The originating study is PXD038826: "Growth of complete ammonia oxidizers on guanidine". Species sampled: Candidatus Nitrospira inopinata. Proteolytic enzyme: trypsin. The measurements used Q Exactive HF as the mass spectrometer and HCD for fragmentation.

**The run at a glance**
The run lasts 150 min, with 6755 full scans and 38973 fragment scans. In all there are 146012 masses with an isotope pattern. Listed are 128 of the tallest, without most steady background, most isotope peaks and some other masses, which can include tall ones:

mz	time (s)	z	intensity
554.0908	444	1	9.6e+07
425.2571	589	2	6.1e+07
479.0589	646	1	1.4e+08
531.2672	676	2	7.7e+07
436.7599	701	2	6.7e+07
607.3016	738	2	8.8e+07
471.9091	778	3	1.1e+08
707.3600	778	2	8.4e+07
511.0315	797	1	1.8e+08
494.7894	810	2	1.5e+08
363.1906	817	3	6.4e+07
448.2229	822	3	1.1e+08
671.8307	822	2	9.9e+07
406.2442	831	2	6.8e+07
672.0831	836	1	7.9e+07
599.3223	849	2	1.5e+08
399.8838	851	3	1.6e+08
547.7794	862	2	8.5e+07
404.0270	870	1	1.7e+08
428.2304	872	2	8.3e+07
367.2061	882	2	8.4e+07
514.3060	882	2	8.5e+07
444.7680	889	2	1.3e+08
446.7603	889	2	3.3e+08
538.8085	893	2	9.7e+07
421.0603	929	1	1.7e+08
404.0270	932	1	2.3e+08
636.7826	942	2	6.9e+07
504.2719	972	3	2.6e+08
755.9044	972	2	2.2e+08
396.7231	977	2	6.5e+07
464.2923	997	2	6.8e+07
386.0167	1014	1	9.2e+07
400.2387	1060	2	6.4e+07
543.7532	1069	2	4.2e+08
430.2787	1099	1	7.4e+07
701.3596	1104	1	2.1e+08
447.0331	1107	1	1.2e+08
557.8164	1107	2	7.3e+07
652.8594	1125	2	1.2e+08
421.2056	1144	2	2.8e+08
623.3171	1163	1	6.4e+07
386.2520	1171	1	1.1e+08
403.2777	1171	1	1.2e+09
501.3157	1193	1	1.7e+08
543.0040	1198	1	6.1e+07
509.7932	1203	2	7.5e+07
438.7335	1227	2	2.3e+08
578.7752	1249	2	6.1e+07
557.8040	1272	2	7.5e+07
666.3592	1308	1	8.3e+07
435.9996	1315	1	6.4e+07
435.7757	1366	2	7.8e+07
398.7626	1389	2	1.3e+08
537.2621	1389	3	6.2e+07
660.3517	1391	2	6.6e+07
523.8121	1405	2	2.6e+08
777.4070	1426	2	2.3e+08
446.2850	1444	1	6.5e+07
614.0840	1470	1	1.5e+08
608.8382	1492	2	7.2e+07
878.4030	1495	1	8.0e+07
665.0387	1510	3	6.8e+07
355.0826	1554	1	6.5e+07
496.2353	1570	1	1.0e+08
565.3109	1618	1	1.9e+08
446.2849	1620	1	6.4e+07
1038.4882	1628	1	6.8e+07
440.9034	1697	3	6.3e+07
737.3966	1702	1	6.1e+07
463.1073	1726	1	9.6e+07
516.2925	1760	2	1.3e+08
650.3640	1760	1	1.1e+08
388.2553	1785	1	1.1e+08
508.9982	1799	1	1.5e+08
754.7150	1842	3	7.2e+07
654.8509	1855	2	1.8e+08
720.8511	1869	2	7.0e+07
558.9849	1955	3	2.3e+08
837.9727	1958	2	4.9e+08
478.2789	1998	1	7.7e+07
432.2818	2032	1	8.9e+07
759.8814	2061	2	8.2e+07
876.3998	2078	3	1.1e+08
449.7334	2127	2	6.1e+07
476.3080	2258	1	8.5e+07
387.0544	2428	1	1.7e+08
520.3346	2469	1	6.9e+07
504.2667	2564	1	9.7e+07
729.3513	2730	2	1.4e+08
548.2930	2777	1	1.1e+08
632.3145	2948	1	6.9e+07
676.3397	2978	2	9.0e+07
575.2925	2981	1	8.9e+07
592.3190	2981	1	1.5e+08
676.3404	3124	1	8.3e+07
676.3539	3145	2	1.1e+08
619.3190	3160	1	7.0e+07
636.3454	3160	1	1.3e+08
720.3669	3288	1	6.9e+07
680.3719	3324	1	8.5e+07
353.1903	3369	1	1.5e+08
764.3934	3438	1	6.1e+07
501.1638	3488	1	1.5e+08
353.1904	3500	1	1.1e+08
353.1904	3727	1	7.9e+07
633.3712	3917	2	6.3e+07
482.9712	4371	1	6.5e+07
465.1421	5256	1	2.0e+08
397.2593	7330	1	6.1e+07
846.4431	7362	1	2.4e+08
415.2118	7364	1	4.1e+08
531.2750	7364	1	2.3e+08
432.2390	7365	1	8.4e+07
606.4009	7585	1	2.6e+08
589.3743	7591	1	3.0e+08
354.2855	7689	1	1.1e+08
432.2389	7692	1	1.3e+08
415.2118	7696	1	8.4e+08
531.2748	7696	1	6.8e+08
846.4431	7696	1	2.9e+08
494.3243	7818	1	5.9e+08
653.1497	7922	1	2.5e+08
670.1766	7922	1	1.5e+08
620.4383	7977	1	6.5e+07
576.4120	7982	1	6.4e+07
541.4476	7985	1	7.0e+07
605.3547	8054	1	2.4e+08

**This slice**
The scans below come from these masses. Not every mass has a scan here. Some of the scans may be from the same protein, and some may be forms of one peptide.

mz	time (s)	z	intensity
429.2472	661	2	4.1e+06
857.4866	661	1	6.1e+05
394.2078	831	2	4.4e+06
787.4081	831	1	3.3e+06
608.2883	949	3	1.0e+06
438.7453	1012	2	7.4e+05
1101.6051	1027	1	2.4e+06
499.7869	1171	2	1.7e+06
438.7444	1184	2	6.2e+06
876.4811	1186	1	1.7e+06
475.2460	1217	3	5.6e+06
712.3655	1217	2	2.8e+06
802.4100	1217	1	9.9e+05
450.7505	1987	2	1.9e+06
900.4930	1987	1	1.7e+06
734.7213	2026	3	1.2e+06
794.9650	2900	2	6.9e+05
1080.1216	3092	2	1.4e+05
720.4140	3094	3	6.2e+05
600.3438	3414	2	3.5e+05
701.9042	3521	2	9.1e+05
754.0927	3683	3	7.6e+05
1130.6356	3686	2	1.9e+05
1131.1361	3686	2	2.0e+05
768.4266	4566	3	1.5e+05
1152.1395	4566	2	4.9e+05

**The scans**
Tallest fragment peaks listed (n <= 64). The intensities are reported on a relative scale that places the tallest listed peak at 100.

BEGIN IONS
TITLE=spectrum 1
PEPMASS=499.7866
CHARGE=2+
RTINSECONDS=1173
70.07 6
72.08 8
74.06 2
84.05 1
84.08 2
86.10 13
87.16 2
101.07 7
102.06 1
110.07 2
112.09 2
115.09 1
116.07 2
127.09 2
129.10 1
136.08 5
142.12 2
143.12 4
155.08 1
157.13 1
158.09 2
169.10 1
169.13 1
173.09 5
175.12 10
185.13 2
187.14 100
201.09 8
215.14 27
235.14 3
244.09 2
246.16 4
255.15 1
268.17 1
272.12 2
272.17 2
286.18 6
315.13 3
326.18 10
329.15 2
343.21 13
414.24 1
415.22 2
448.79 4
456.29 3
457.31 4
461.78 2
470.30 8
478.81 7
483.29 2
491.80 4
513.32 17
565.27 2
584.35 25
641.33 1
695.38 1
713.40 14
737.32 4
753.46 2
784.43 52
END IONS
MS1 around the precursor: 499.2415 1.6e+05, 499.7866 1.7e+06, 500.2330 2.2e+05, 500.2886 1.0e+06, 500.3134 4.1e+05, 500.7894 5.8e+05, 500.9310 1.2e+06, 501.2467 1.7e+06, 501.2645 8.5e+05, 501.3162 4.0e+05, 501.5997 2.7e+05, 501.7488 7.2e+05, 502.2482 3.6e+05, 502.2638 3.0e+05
Candidate peptides:
- TIAEAGIPAR (firm, 99%)
Peak labels: Imm-P (70.07), a1 (74.06), Imm-E-H2O (84.05), Imm-L/I (86.10), Imm-E (102.06), Imm-R-NH3 (112.09), int. IA-CO (157.13), y1-NH3 (158.09), int. PA (169.10), int. AE-CO (173.09), y1 (175.12), int. IA (185.13), a2 (187.14), int. AE (201.09), b2 (215.14), y2 (246.16), b3-H2O (268.17), int. AEA (272.12), b3 (286.18), y3-NH3 (326.18), int. AEAG (329.15), y3 (343.21), b4 (415.22), y4 (456.29), y5 (513.32), y6 (584.35), y7-H2O (695.38), y7 (713.40), y8 (784.43)

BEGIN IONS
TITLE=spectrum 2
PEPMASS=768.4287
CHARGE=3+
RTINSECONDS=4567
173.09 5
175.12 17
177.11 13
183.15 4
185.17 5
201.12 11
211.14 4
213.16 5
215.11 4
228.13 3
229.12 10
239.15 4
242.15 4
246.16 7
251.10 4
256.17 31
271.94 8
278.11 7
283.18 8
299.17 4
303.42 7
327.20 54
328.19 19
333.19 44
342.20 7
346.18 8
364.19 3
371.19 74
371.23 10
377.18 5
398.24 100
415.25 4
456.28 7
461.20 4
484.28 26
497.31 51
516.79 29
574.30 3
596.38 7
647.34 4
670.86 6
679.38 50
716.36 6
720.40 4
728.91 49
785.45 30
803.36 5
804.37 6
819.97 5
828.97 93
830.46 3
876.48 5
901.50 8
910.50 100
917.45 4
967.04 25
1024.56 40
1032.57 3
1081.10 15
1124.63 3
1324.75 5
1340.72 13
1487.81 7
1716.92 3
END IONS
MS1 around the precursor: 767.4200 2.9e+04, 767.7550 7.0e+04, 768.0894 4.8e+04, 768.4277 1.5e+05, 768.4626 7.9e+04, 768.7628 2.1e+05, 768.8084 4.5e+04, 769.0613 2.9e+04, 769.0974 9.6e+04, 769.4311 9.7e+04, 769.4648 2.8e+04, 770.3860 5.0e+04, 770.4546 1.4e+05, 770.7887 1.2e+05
Candidate peptides:
- (+43.01)-VIDLYSIVPIDRTTLLDSAR (good, 85%)
- something else (speculative, 15%)
Peak labels: y1 (175.12), int. PI-CO (183.15), int. IV-CO (185.17), int. SI (201.12), int. PI (211.14), int. IV (213.16), int. ID (229.12), y2 (246.16), int. YS (251.10), b2 (256.17), y3 (333.19), int. IDL (342.20), int. LYS-H2O (346.18), int. LYS (364.19), b3 (371.19), a4 (456.28), b4 (484.28), y9^2 (516.79), b5 (647.34), y12-NH3^2 (670.86), y12^2 (679.38), b6-H2O (716.36), y13-NH3^2 (720.40), y13^2 (728.91), y14^2 (785.45), y15-H2O^2 (819.97), y15^2 (828.97), y8 (876.48), y16-H2O^2 (901.50), y16^2 (910.50), y17^2 (967.04), y18^2 (1024.56), y19^2 (1081.10), y12-NH3 (1340.72)

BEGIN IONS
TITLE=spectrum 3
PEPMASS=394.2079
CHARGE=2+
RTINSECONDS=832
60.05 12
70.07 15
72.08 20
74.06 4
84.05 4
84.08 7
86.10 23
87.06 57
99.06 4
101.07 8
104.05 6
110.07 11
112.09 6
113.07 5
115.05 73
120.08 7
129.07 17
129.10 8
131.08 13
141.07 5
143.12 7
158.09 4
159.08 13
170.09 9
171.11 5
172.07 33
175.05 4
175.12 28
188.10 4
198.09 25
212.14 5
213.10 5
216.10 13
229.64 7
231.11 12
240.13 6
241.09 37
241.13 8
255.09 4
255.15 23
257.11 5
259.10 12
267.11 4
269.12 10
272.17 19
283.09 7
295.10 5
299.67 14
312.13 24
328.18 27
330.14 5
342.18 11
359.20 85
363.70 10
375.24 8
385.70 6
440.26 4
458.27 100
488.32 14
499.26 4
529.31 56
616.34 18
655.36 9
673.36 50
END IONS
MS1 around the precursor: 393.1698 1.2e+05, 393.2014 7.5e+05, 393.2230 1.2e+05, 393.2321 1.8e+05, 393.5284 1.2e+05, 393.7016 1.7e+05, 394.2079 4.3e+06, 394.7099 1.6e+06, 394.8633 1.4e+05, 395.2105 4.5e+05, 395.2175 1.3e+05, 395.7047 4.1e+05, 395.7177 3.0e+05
Candidate peptides:
- (+43.01)-AGSAVSPR (good, 90%)
Peak labels: Imm-S (60.05), Imm-P (70.07), Imm-V (72.08), a1 (87.06), Imm-R-NH3 (112.09), b1 (115.05), int. SA-CO (131.08), int. SA-H2O (141.07), int. AV-CO (143.12), y1-NH3 (158.09), int. SA (159.08), int. AV (171.11), b2 (172.07), y1 (175.12), int. GSA-H2O (198.09), int. GSA (216.10), y4^2 (229.64), a3 (231.11), b3-H2O (241.09), y2-NH3 (255.15), b3 (259.10), y2 (272.17), y6-H2O^2 (299.67), b4-H2O (312.13), y7-H2O^2 (328.18), b4 (330.14), y3-NH3 (342.18), y3 (359.20), y4-H2O (440.26), y4 (458.27), y5 (529.31), y6 (616.34), y7-H2O (655.36), y7 (673.36)

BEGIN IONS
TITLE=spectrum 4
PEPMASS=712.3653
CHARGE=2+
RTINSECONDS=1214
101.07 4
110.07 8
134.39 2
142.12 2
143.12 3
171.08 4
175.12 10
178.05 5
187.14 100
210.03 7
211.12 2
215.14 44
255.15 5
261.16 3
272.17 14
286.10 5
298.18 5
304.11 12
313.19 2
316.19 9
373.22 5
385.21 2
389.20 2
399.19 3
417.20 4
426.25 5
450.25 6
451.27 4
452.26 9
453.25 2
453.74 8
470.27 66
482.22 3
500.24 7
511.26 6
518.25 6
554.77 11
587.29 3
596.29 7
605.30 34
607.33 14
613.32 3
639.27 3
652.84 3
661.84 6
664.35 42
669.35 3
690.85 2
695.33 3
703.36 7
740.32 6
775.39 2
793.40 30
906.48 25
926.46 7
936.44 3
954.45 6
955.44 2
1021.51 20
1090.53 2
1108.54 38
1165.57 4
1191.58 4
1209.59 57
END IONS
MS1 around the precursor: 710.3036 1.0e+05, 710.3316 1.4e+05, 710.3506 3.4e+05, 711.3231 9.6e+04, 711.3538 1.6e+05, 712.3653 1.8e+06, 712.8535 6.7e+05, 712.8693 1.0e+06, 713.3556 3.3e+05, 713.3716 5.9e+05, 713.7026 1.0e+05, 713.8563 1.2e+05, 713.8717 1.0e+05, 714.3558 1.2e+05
Candidate peptides:
- TLTSDLEGHPTPR (firm, 99%)
Peak labels: Imm-H (110.07), y1 (175.12), a2 (187.14), b2 (215.14), y2-NH3 (255.15), y2 (272.17), int. TSD-H2O (286.10), b3-H2O (298.18), int. TSD (304.11), b3 (316.19), y3 (373.22), b4-H2O (385.21), int. LTSD (417.20), y4-H2O (452.26), y4-NH3 (453.25), y8^2 (453.74), y4 (470.27), b5-H2O (500.24), y9^2 (511.26), b5 (518.25), y10^2 (554.77), y11-H2O^2 (596.29), y11^2 (605.30), y5 (607.33), b6-H2O (613.32), y12-H2O^2 (652.84), y12^2 (661.84), y6 (664.35), precursor-H2O^2 (703.36), y7-H2O (775.39), y7 (793.40), y8 (906.48), a9 (926.46), b9-H2O (936.44), b9 (954.45), y9 (1021.51), y10-H2O (1090.53), y10 (1108.54), y11-H2O (1191.58), y11 (1209.59)

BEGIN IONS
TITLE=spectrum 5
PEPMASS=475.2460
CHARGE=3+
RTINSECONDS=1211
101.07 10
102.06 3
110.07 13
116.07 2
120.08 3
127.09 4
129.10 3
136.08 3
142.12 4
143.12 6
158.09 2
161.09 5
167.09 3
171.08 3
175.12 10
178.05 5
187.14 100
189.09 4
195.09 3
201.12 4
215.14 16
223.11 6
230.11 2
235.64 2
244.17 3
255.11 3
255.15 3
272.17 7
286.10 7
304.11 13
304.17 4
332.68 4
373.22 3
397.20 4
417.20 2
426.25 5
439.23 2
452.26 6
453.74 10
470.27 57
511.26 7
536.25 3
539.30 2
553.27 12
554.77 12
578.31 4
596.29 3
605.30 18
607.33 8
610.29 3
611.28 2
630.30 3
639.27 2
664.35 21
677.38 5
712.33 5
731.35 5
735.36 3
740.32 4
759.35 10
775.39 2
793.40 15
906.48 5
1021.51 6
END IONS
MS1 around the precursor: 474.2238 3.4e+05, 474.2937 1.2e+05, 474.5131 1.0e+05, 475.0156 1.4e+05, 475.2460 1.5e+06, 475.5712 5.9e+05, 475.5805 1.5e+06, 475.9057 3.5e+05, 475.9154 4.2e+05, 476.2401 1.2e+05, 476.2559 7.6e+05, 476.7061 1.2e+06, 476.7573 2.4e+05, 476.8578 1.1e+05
The same neutral mass as scan 4, in a different charge state and at about the same time. Shared peaks include scan 4's y6, y7, y8, y8^2, y9, y9^2, y10^2 and y11^2.
Candidate peptides:
- TLTSDLEGHPTPR (firm, 99%)
Peak labels: Imm-E (102.06), Imm-H (110.07), y1-NH3 (158.09), int. TS-CO (161.09), int. GH-CO (167.09), int. TS-H2O (171.08), y1 (175.12), a2 (187.14), int. TS (189.09), int. GH (195.09), b2 (215.14), y4^2 (235.64), y2-NH3 (255.15), y2 (272.17), int. TSD-H2O (286.10), int. TSD (304.11), y5^2 (304.17), y6^2 (332.68), y3 (373.22), y7^2 (397.20), int. LTSD (417.20), y4-H2O (452.26), y8^2 (453.74), y4 (470.27), y9^2 (511.26), y10^2 (554.77), y11-H2O^2 (596.29), y11^2 (605.30), y5 (607.33), y6 (664.35), y7-H2O (775.39), y7 (793.40), y8 (906.48), y9 (1021.51)

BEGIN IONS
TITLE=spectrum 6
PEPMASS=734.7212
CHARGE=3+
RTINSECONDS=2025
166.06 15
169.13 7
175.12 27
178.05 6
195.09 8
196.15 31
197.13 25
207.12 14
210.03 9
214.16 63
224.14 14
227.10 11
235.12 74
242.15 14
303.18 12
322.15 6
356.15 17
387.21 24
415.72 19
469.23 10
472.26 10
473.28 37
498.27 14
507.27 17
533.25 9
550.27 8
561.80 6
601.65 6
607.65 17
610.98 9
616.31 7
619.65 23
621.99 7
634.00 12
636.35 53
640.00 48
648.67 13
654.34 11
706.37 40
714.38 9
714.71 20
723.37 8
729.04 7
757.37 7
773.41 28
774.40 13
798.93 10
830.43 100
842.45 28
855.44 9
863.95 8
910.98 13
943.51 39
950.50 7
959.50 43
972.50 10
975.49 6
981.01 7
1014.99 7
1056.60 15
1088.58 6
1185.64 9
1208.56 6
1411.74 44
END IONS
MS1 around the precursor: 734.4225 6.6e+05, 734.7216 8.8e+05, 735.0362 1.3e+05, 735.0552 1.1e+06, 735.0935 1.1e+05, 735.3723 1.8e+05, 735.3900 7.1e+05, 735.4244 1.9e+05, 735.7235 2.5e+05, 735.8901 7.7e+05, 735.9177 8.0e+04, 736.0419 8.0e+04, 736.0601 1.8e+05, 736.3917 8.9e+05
Candidate peptides: unknown

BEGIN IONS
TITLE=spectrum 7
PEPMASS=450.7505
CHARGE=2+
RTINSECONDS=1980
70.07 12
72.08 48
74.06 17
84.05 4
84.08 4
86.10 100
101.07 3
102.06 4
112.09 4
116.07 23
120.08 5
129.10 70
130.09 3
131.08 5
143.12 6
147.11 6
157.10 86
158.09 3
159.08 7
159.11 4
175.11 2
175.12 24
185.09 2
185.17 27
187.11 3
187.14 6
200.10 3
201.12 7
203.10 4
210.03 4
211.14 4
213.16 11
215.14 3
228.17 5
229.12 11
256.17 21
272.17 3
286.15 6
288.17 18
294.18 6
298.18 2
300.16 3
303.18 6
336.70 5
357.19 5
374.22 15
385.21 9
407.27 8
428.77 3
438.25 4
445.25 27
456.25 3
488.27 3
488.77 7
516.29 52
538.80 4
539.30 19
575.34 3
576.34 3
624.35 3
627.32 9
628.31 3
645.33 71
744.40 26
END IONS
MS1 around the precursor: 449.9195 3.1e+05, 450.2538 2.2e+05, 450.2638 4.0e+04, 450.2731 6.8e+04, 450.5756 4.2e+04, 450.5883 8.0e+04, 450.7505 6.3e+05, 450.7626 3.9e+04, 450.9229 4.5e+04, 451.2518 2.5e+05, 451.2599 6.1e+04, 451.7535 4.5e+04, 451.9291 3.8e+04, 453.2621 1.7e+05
Candidate peptides:
- (+43.01)-LVEAAAQR (good, 90%)
Peak labels: Imm-V (72.08), Imm-E-H2O (84.05), Imm-L/I (86.10), Imm-Q (101.07), Imm-E (102.06), Imm-R-NH3 (112.09), a1 (129.10), b1 (157.10), y1-NH3 (158.09), y1 (175.12), int. AQ (200.10), int. VE-CO (201.12), a2 (228.17), int. VE (229.12), b2 (256.17), y2-NH3 (286.15), int. VEA (300.16), y2 (303.18), y3-NH3 (357.19), y3 (374.22), b3 (385.21), y4 (445.25), b4 (456.25), y5 (516.29), y6-H2O (627.32), y6 (645.33), y7 (744.40)

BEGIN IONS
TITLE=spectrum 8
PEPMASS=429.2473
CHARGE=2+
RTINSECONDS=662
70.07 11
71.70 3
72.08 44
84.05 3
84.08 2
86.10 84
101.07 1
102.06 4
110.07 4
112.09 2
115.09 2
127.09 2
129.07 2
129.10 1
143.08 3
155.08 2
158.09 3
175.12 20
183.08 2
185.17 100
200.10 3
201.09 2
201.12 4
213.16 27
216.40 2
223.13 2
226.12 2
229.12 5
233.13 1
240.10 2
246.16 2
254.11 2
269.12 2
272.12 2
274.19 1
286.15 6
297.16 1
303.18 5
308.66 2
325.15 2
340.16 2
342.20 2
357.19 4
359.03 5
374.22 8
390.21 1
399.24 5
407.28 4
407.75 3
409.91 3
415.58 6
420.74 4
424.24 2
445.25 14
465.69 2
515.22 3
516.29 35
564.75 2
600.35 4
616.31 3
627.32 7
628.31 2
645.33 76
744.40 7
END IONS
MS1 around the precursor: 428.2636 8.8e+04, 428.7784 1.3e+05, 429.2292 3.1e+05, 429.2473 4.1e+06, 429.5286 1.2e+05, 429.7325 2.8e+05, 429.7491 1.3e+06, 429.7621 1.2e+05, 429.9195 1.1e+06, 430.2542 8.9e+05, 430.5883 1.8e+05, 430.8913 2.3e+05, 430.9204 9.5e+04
Relative to scan 7, this peptide measures about 43.01 Da lighter. Shared peaks include that scan's y1, y2, y3, y4, y5, y6 and y7. Moved by the same mass: that scan's b2 to 213.16, b3 to 342.20.
Candidate peptides:
- LVEAAAQR (firm, 99%)
Peak labels: Imm-V (72.08), Imm-E-H2O (84.05), Imm-L/I (86.10), Imm-Q (101.07), Imm-E (102.06), Imm-R-NH3 (112.09), int. AA-CO (115.09), int. AA (143.08), y1-NH3 (158.09), y1 (175.12), int. EA-H2O (183.08), a2 (185.17), int. AQ (200.10), int. EA (201.09), int. VE-CO (201.12), b2 (213.16), y4^2 (223.13), int. VE (229.12), int. EAA-H2O (254.11), int. EAA (272.12), y2-NH3 (286.15), y2 (303.18), b3 (342.20), y3-NH3 (357.19), y3 (374.22), y4 (445.25), y5 (516.29), y6-H2O (627.32), y6 (645.33), y7 (744.40)

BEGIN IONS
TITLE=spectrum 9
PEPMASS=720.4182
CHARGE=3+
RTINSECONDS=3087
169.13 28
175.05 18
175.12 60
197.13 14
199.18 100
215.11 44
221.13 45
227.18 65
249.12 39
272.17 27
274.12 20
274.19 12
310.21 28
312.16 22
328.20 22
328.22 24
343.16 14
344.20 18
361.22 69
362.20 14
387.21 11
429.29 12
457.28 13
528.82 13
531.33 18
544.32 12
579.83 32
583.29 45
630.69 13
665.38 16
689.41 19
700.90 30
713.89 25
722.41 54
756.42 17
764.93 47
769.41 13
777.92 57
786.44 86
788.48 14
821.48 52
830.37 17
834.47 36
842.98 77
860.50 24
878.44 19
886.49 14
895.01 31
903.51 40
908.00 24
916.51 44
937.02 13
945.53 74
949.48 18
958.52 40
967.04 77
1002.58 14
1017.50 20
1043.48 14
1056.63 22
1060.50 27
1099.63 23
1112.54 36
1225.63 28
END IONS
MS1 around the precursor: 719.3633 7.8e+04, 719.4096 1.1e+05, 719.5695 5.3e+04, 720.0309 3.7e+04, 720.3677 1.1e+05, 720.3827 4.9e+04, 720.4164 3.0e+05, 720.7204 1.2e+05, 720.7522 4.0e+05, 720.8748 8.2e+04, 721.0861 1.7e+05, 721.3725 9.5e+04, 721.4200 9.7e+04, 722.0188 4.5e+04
Candidate peptides:
- LLTFLQNK(+43.01)ATQLRIDSVR (good, 90%)
Peak labels: y1 (175.12), a2 (199.18), int. TF-CO (221.13), b2 (227.18), int. TF (249.12), y2 (274.19), b3-H2O (310.21), b3 (328.22), y3-NH3 (344.20), y3 (361.22), b4-H2O (457.28), y9^2 (544.32), y10^2 (579.83), y11^2 (665.38), y12-NH3^2 (713.89), y12^2 (722.41), y13-NH3^2 (777.92), y13^2 (786.44), y14-NH3^2 (834.47), y14^2 (842.98), y15-NH3^2 (908.00), y15^2 (916.51), y16-NH3^2 (958.52), y16^2 (967.04)

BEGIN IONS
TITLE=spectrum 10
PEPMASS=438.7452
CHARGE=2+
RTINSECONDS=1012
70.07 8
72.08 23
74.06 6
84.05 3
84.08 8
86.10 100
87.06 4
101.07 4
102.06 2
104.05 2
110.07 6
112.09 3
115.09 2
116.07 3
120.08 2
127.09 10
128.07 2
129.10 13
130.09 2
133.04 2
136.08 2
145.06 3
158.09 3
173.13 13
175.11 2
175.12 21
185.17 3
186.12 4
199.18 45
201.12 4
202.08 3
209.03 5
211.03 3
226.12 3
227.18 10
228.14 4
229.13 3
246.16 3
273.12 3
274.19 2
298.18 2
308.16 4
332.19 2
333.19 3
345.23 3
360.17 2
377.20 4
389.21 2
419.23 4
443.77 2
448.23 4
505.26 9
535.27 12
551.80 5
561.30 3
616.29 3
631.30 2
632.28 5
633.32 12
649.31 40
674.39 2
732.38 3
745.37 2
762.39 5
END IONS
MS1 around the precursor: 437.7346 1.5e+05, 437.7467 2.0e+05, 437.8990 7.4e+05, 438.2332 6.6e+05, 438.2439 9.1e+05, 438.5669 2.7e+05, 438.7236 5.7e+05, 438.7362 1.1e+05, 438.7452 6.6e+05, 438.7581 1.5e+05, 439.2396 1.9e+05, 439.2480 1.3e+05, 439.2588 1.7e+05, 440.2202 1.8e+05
Candidate peptides:
- LLNSAMAR isolated at M+1 (good, 90%)
- TTLLDSAR (speculative, 5%)
Peak labels (first sequence): Imm-L/I (86.10), Imm-N (87.06), Imm-M (104.05), Imm-R-NH3 (112.09), y1-NH3 (158.09), y1 (175.12), a2 (199.18), int. NS (202.08), b2 (227.18), int. LN (228.14), y2-NH3 (229.13), y2 (246.16), int. NSA (273.12), y3-NH3 (360.17), y3 (377.20), y4 (448.23), y5 (535.27), y6-H2O (631.30), y6-NH3 (632.28), y6 (649.31), y7-NH3 (745.37), y7 (762.39)

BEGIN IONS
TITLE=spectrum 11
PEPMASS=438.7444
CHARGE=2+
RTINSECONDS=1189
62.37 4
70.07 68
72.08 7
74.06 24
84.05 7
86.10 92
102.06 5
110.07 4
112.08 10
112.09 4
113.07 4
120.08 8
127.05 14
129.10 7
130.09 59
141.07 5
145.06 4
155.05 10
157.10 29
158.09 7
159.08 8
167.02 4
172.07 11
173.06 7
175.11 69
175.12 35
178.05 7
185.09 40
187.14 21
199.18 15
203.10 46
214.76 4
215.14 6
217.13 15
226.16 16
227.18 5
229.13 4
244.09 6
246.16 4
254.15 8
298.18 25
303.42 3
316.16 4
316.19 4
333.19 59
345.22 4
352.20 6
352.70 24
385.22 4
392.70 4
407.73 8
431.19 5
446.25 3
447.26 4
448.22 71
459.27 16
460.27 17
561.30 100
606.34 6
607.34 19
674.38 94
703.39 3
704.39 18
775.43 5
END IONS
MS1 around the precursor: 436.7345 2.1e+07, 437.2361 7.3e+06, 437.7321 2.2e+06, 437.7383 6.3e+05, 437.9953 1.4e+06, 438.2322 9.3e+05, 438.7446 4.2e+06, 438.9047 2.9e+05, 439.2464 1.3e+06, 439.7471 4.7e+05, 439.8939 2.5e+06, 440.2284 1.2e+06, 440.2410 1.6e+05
Compared with scan 2, this peptide measures about 1426.79 Da lighter. Recurring here: that scan's y1, y2 and y3.
Candidate peptides:
- TTLLDSAR (firm, 99%)
Peak labels: a1 (74.06), Imm-L/I (86.10), Imm-R-NH3 (112.09), int. SA-H2O (141.07), y1-NH3 (158.09), int. SA (159.08), a2 (175.11), y1 (175.12), b2-H2O (185.09), int. TL-CO (187.14), int. LL-CO (199.18), b2 (203.10), int. TL (215.14), int. LL (227.18), y2-NH3 (229.13), y2 (246.16), b3-H2O (298.18), y3-NH3 (316.16), b3 (316.19), y3 (333.19), y4-NH3 (431.19), y4 (448.22), y5 (561.30), y6 (674.38), y7 (775.43)

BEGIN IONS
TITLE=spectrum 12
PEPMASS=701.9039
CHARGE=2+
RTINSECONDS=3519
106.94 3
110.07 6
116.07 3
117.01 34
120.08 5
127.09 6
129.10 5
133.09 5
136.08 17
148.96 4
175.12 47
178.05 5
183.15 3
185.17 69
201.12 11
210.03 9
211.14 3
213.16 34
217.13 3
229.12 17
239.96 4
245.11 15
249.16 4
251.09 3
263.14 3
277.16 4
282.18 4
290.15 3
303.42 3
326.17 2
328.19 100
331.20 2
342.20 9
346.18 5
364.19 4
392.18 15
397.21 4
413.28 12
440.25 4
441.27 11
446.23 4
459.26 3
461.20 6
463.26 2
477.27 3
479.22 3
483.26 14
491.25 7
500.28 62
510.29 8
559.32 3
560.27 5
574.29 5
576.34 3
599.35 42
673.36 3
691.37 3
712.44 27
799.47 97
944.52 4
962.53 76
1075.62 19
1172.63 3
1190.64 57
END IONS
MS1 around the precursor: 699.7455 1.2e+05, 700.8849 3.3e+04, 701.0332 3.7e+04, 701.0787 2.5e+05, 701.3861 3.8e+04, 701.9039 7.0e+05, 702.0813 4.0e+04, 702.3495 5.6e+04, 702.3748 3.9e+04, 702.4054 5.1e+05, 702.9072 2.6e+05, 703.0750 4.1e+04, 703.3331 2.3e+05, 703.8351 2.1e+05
Candidate peptides:
- VIDLYSIVPIDR (firm, 99%)
Peak labels: Imm-Y (136.08), y1 (175.12), int. PI-CO (183.15), a2 (185.17), int. SI (201.12), int. PI (211.14), b2 (213.16), int. ID (229.12), int. LY-CO (249.16), int. LY (277.16), y2 (290.15), int. PID (326.17), b3 (328.19), int. IDL (342.20), int. LYS-H2O (346.18), int. LYS (364.19), int. DLY (392.18), a4 (413.28), b4 (441.27), int. YSIV (463.26), int. LYSI (477.27), int. DLYS (479.22), y4-NH3 (483.26), y4 (500.28), y5 (599.35), b6-H2O (673.36), b6 (691.37), y6 (712.44), y7 (799.47), y8-H2O (944.52), y8 (962.53), y9 (1075.62), y10-H2O (1172.63), y10 (1190.64)

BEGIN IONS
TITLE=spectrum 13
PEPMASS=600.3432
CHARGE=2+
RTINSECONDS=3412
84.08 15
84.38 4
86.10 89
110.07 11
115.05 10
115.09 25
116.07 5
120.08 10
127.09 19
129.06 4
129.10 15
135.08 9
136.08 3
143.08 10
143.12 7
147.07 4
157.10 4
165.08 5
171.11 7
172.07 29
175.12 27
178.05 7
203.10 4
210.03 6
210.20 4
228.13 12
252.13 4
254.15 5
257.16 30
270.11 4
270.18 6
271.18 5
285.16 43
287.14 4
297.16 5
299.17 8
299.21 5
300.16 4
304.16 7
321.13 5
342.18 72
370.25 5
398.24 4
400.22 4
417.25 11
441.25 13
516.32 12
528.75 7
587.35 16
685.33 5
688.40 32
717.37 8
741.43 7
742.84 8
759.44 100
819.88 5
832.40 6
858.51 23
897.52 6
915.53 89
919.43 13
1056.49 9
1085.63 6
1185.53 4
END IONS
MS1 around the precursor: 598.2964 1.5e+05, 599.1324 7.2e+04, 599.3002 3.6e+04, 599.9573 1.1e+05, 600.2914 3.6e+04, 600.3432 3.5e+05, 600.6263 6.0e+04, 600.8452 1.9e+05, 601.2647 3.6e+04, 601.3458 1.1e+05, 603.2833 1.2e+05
Candidate peptides:
- (+43.01)-AGLGVATAVLER (good, 90%)
Peak labels: Imm-L/I (86.10), b1 (115.05), int. GV-CO (129.10), int. GL-CO (143.12), int. GV (157.10), int. GL (171.11), b2 (172.07), y1 (175.12), int. GLG (228.13), a3 (257.16), int. LGV (270.18), b3 (285.16), y2-NH3 (287.14), y2 (304.16), b4 (342.18), y3-NH3 (400.22), y3 (417.25), b5 (441.25), y4 (516.32), y5 (587.35), y6 (688.40), y7-H2O (741.43), y7 (759.44), y8 (858.51), y9-H2O (897.52), y9 (915.53), y11 (1085.63)

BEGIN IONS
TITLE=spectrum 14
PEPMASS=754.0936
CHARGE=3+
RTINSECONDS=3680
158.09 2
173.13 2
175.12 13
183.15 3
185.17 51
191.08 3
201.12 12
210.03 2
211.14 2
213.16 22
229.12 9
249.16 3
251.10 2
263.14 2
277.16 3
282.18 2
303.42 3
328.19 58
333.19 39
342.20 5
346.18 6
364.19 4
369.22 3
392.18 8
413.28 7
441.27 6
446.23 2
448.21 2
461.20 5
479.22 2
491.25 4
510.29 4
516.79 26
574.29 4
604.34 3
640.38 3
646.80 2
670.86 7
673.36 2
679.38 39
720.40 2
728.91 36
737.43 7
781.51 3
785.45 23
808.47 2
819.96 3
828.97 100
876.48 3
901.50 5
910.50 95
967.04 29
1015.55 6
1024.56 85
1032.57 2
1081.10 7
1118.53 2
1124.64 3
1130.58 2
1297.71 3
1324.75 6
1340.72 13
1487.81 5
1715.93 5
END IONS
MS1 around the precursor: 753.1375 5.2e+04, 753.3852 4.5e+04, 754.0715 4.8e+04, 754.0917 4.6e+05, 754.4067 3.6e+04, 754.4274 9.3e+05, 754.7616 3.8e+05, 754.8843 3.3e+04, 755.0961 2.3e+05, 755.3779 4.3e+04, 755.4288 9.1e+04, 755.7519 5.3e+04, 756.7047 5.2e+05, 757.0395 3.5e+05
Compared with scan 2, this peptide measures about 43.01 Da lighter. Shared peaks include scan 2's y12^2, y13^2, y14^2, y15^2, y16^2, y17^2, y18^2 and y19^2. Shifted by that mass: scan 2's b2 to 213.16, b3 to 328.19, b4 to 441.27.
Candidate peptides:
- VIDLYSIVPIDRTTLLDSAR (firm, 99%)
Peak labels: y1-NH3 (158.09), int. SI-CO (173.13), y1 (175.12), int. PI-CO (183.15), a2 (185.17), int. SI (201.12), int. PI (211.14), b2 (213.16), int. ID (229.12), int. LY-CO (249.16), int. YS (251.10), int. LY (277.16), b3 (328.19), y3 (333.19), int. IDL (342.20), int. LYS-H2O (346.18), int. LYS (364.19), int. DLY (392.18), a4 (413.28), b4 (441.27), y4 (448.21), int. DLYS (479.22), y9^2 (516.79), y12-NH3^2 (670.86), b6-H2O (673.36), y12^2 (679.38), y13-NH3^2 (720.40), y13^2 (728.91), y14^2 (785.45), y15-H2O^2 (819.96), y15^2 (828.97), y8 (876.48), y16-H2O^2 (901.50), y16^2 (910.50), y17^2 (967.04), y9-NH3 (1015.55), y18^2 (1024.56), y9 (1032.57), y19^2 (1081.10), y10-NH3 (1130.58), y12-NH3 (1340.72)

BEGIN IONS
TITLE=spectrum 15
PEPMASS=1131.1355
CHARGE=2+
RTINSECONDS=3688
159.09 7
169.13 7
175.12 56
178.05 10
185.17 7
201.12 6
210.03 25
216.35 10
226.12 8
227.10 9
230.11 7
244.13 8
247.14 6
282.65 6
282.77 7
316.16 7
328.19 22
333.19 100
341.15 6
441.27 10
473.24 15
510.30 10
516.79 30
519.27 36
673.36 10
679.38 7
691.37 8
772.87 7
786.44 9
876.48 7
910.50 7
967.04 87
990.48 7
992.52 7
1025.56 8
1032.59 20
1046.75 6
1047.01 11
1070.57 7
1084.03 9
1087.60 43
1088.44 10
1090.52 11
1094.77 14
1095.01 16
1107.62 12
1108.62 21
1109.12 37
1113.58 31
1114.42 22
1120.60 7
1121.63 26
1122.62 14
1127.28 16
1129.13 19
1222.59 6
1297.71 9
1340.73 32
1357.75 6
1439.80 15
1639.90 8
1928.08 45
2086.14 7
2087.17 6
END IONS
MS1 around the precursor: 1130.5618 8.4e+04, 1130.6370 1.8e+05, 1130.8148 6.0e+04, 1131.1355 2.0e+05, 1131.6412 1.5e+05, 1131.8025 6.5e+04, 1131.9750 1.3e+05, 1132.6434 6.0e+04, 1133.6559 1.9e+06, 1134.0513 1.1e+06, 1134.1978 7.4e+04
Candidate peptides:
- VIDLYSIVPIDRTTLLDSAR isolated at M+1 (good, 90%)
Peak labels: y1 (175.12), a2 (185.17), int. SI (201.12), y3-NH3 (316.16), b3 (328.19), y3 (333.19), b4 (441.27), b6-H2O (673.36), y12^2 (679.38), b6 (691.37), b7-H2O (786.44), y8 (876.48), y16^2 (910.50), y17^2 (967.04), y9 (1032.59), precursor-H2O^2 (1121.63), y12-NH3 (1340.73), y12 (1357.75), y13-NH3 (1439.80), y15-NH3 (1639.90), b17 (1928.08), b19 (2086.14)

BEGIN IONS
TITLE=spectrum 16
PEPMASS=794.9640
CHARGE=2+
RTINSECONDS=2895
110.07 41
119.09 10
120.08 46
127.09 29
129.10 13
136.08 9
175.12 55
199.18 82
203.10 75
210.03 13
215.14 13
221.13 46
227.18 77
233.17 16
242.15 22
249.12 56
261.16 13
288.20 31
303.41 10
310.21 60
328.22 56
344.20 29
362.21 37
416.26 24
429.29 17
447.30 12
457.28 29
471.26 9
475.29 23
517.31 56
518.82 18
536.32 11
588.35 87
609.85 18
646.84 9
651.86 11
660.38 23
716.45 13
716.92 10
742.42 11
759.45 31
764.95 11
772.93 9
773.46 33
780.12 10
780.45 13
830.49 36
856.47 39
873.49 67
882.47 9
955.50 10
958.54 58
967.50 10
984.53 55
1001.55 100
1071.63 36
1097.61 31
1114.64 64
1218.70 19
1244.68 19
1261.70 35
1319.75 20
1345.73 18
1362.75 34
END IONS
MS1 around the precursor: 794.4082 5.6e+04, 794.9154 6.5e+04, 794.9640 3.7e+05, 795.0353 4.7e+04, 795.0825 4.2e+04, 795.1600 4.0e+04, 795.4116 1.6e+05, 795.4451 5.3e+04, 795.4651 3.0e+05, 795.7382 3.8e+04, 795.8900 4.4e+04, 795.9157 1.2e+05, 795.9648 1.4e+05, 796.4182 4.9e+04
Candidate peptides: no peptide assigned

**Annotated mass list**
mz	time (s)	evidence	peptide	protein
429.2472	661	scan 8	LVEAAAQR	tktA
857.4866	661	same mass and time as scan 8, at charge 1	LVEAAAQR	tktA
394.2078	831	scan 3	(+43.01)-AGSAVSPR	tktA
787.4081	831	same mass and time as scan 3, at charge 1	(+43.01)-AGSAVSPR	tktA
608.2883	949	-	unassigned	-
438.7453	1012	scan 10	LLNSAMAR isolated at M+1	-
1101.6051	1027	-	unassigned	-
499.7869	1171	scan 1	TIAEAGIPAR	nnr
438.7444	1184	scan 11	TTLLDSAR	tktA
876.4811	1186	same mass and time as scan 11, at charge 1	TTLLDSAR	tktA
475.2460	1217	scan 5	TLTSDLEGHPTPR	tktA
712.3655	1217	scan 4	TLTSDLEGHPTPR	tktA
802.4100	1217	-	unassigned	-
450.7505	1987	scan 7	(+43.01)-LVEAAAQR	tktA
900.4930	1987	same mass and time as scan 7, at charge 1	(+43.01)-LVEAAAQR	tktA
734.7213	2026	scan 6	unassigned	-
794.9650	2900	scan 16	unassigned	-
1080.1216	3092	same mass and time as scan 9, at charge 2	LLTFLQNK(+43.01)ATQLRIDSVR	tktA
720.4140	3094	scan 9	LLTFLQNK(+43.01)ATQLRIDSVR	tktA
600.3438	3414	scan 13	(+43.01)-AGLGVATAVLER	nnr
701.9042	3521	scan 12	VIDLYSIVPIDR	tktA
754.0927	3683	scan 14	VIDLYSIVPIDRTTLLDSAR	tktA
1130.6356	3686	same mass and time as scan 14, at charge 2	VIDLYSIVPIDRTTLLDSAR	tktA
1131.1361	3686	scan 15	VIDLYSIVPIDRTTLLDSAR isolated at M+1	tktA
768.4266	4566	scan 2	(+43.01)-VIDLYSIVPIDRTTLLDSAR	tktA
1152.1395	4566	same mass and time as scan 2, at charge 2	(+43.01)-VIDLYSIVPIDRTTLLDSAR	tktA

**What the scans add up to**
- Scans 1 and 13: 2 peptides of Bifunctional NAD(P)H-hydrate repair enzyme (nnr, A0A0S4KP27, Candidatus Nitrospira). These scans cover residues 35-44 and 50-61 of its 536 residues.
- Scans 2, 3, 4, 5, 7, 8, 9, 11, 12, 14 and 15: 7 peptides of Transketolase (tktA, A0A0S4KS21, Candidatus Nitrospira). These scans cover residues 2-27, 101-113, 458-465 and 532-551 of its 621 residues.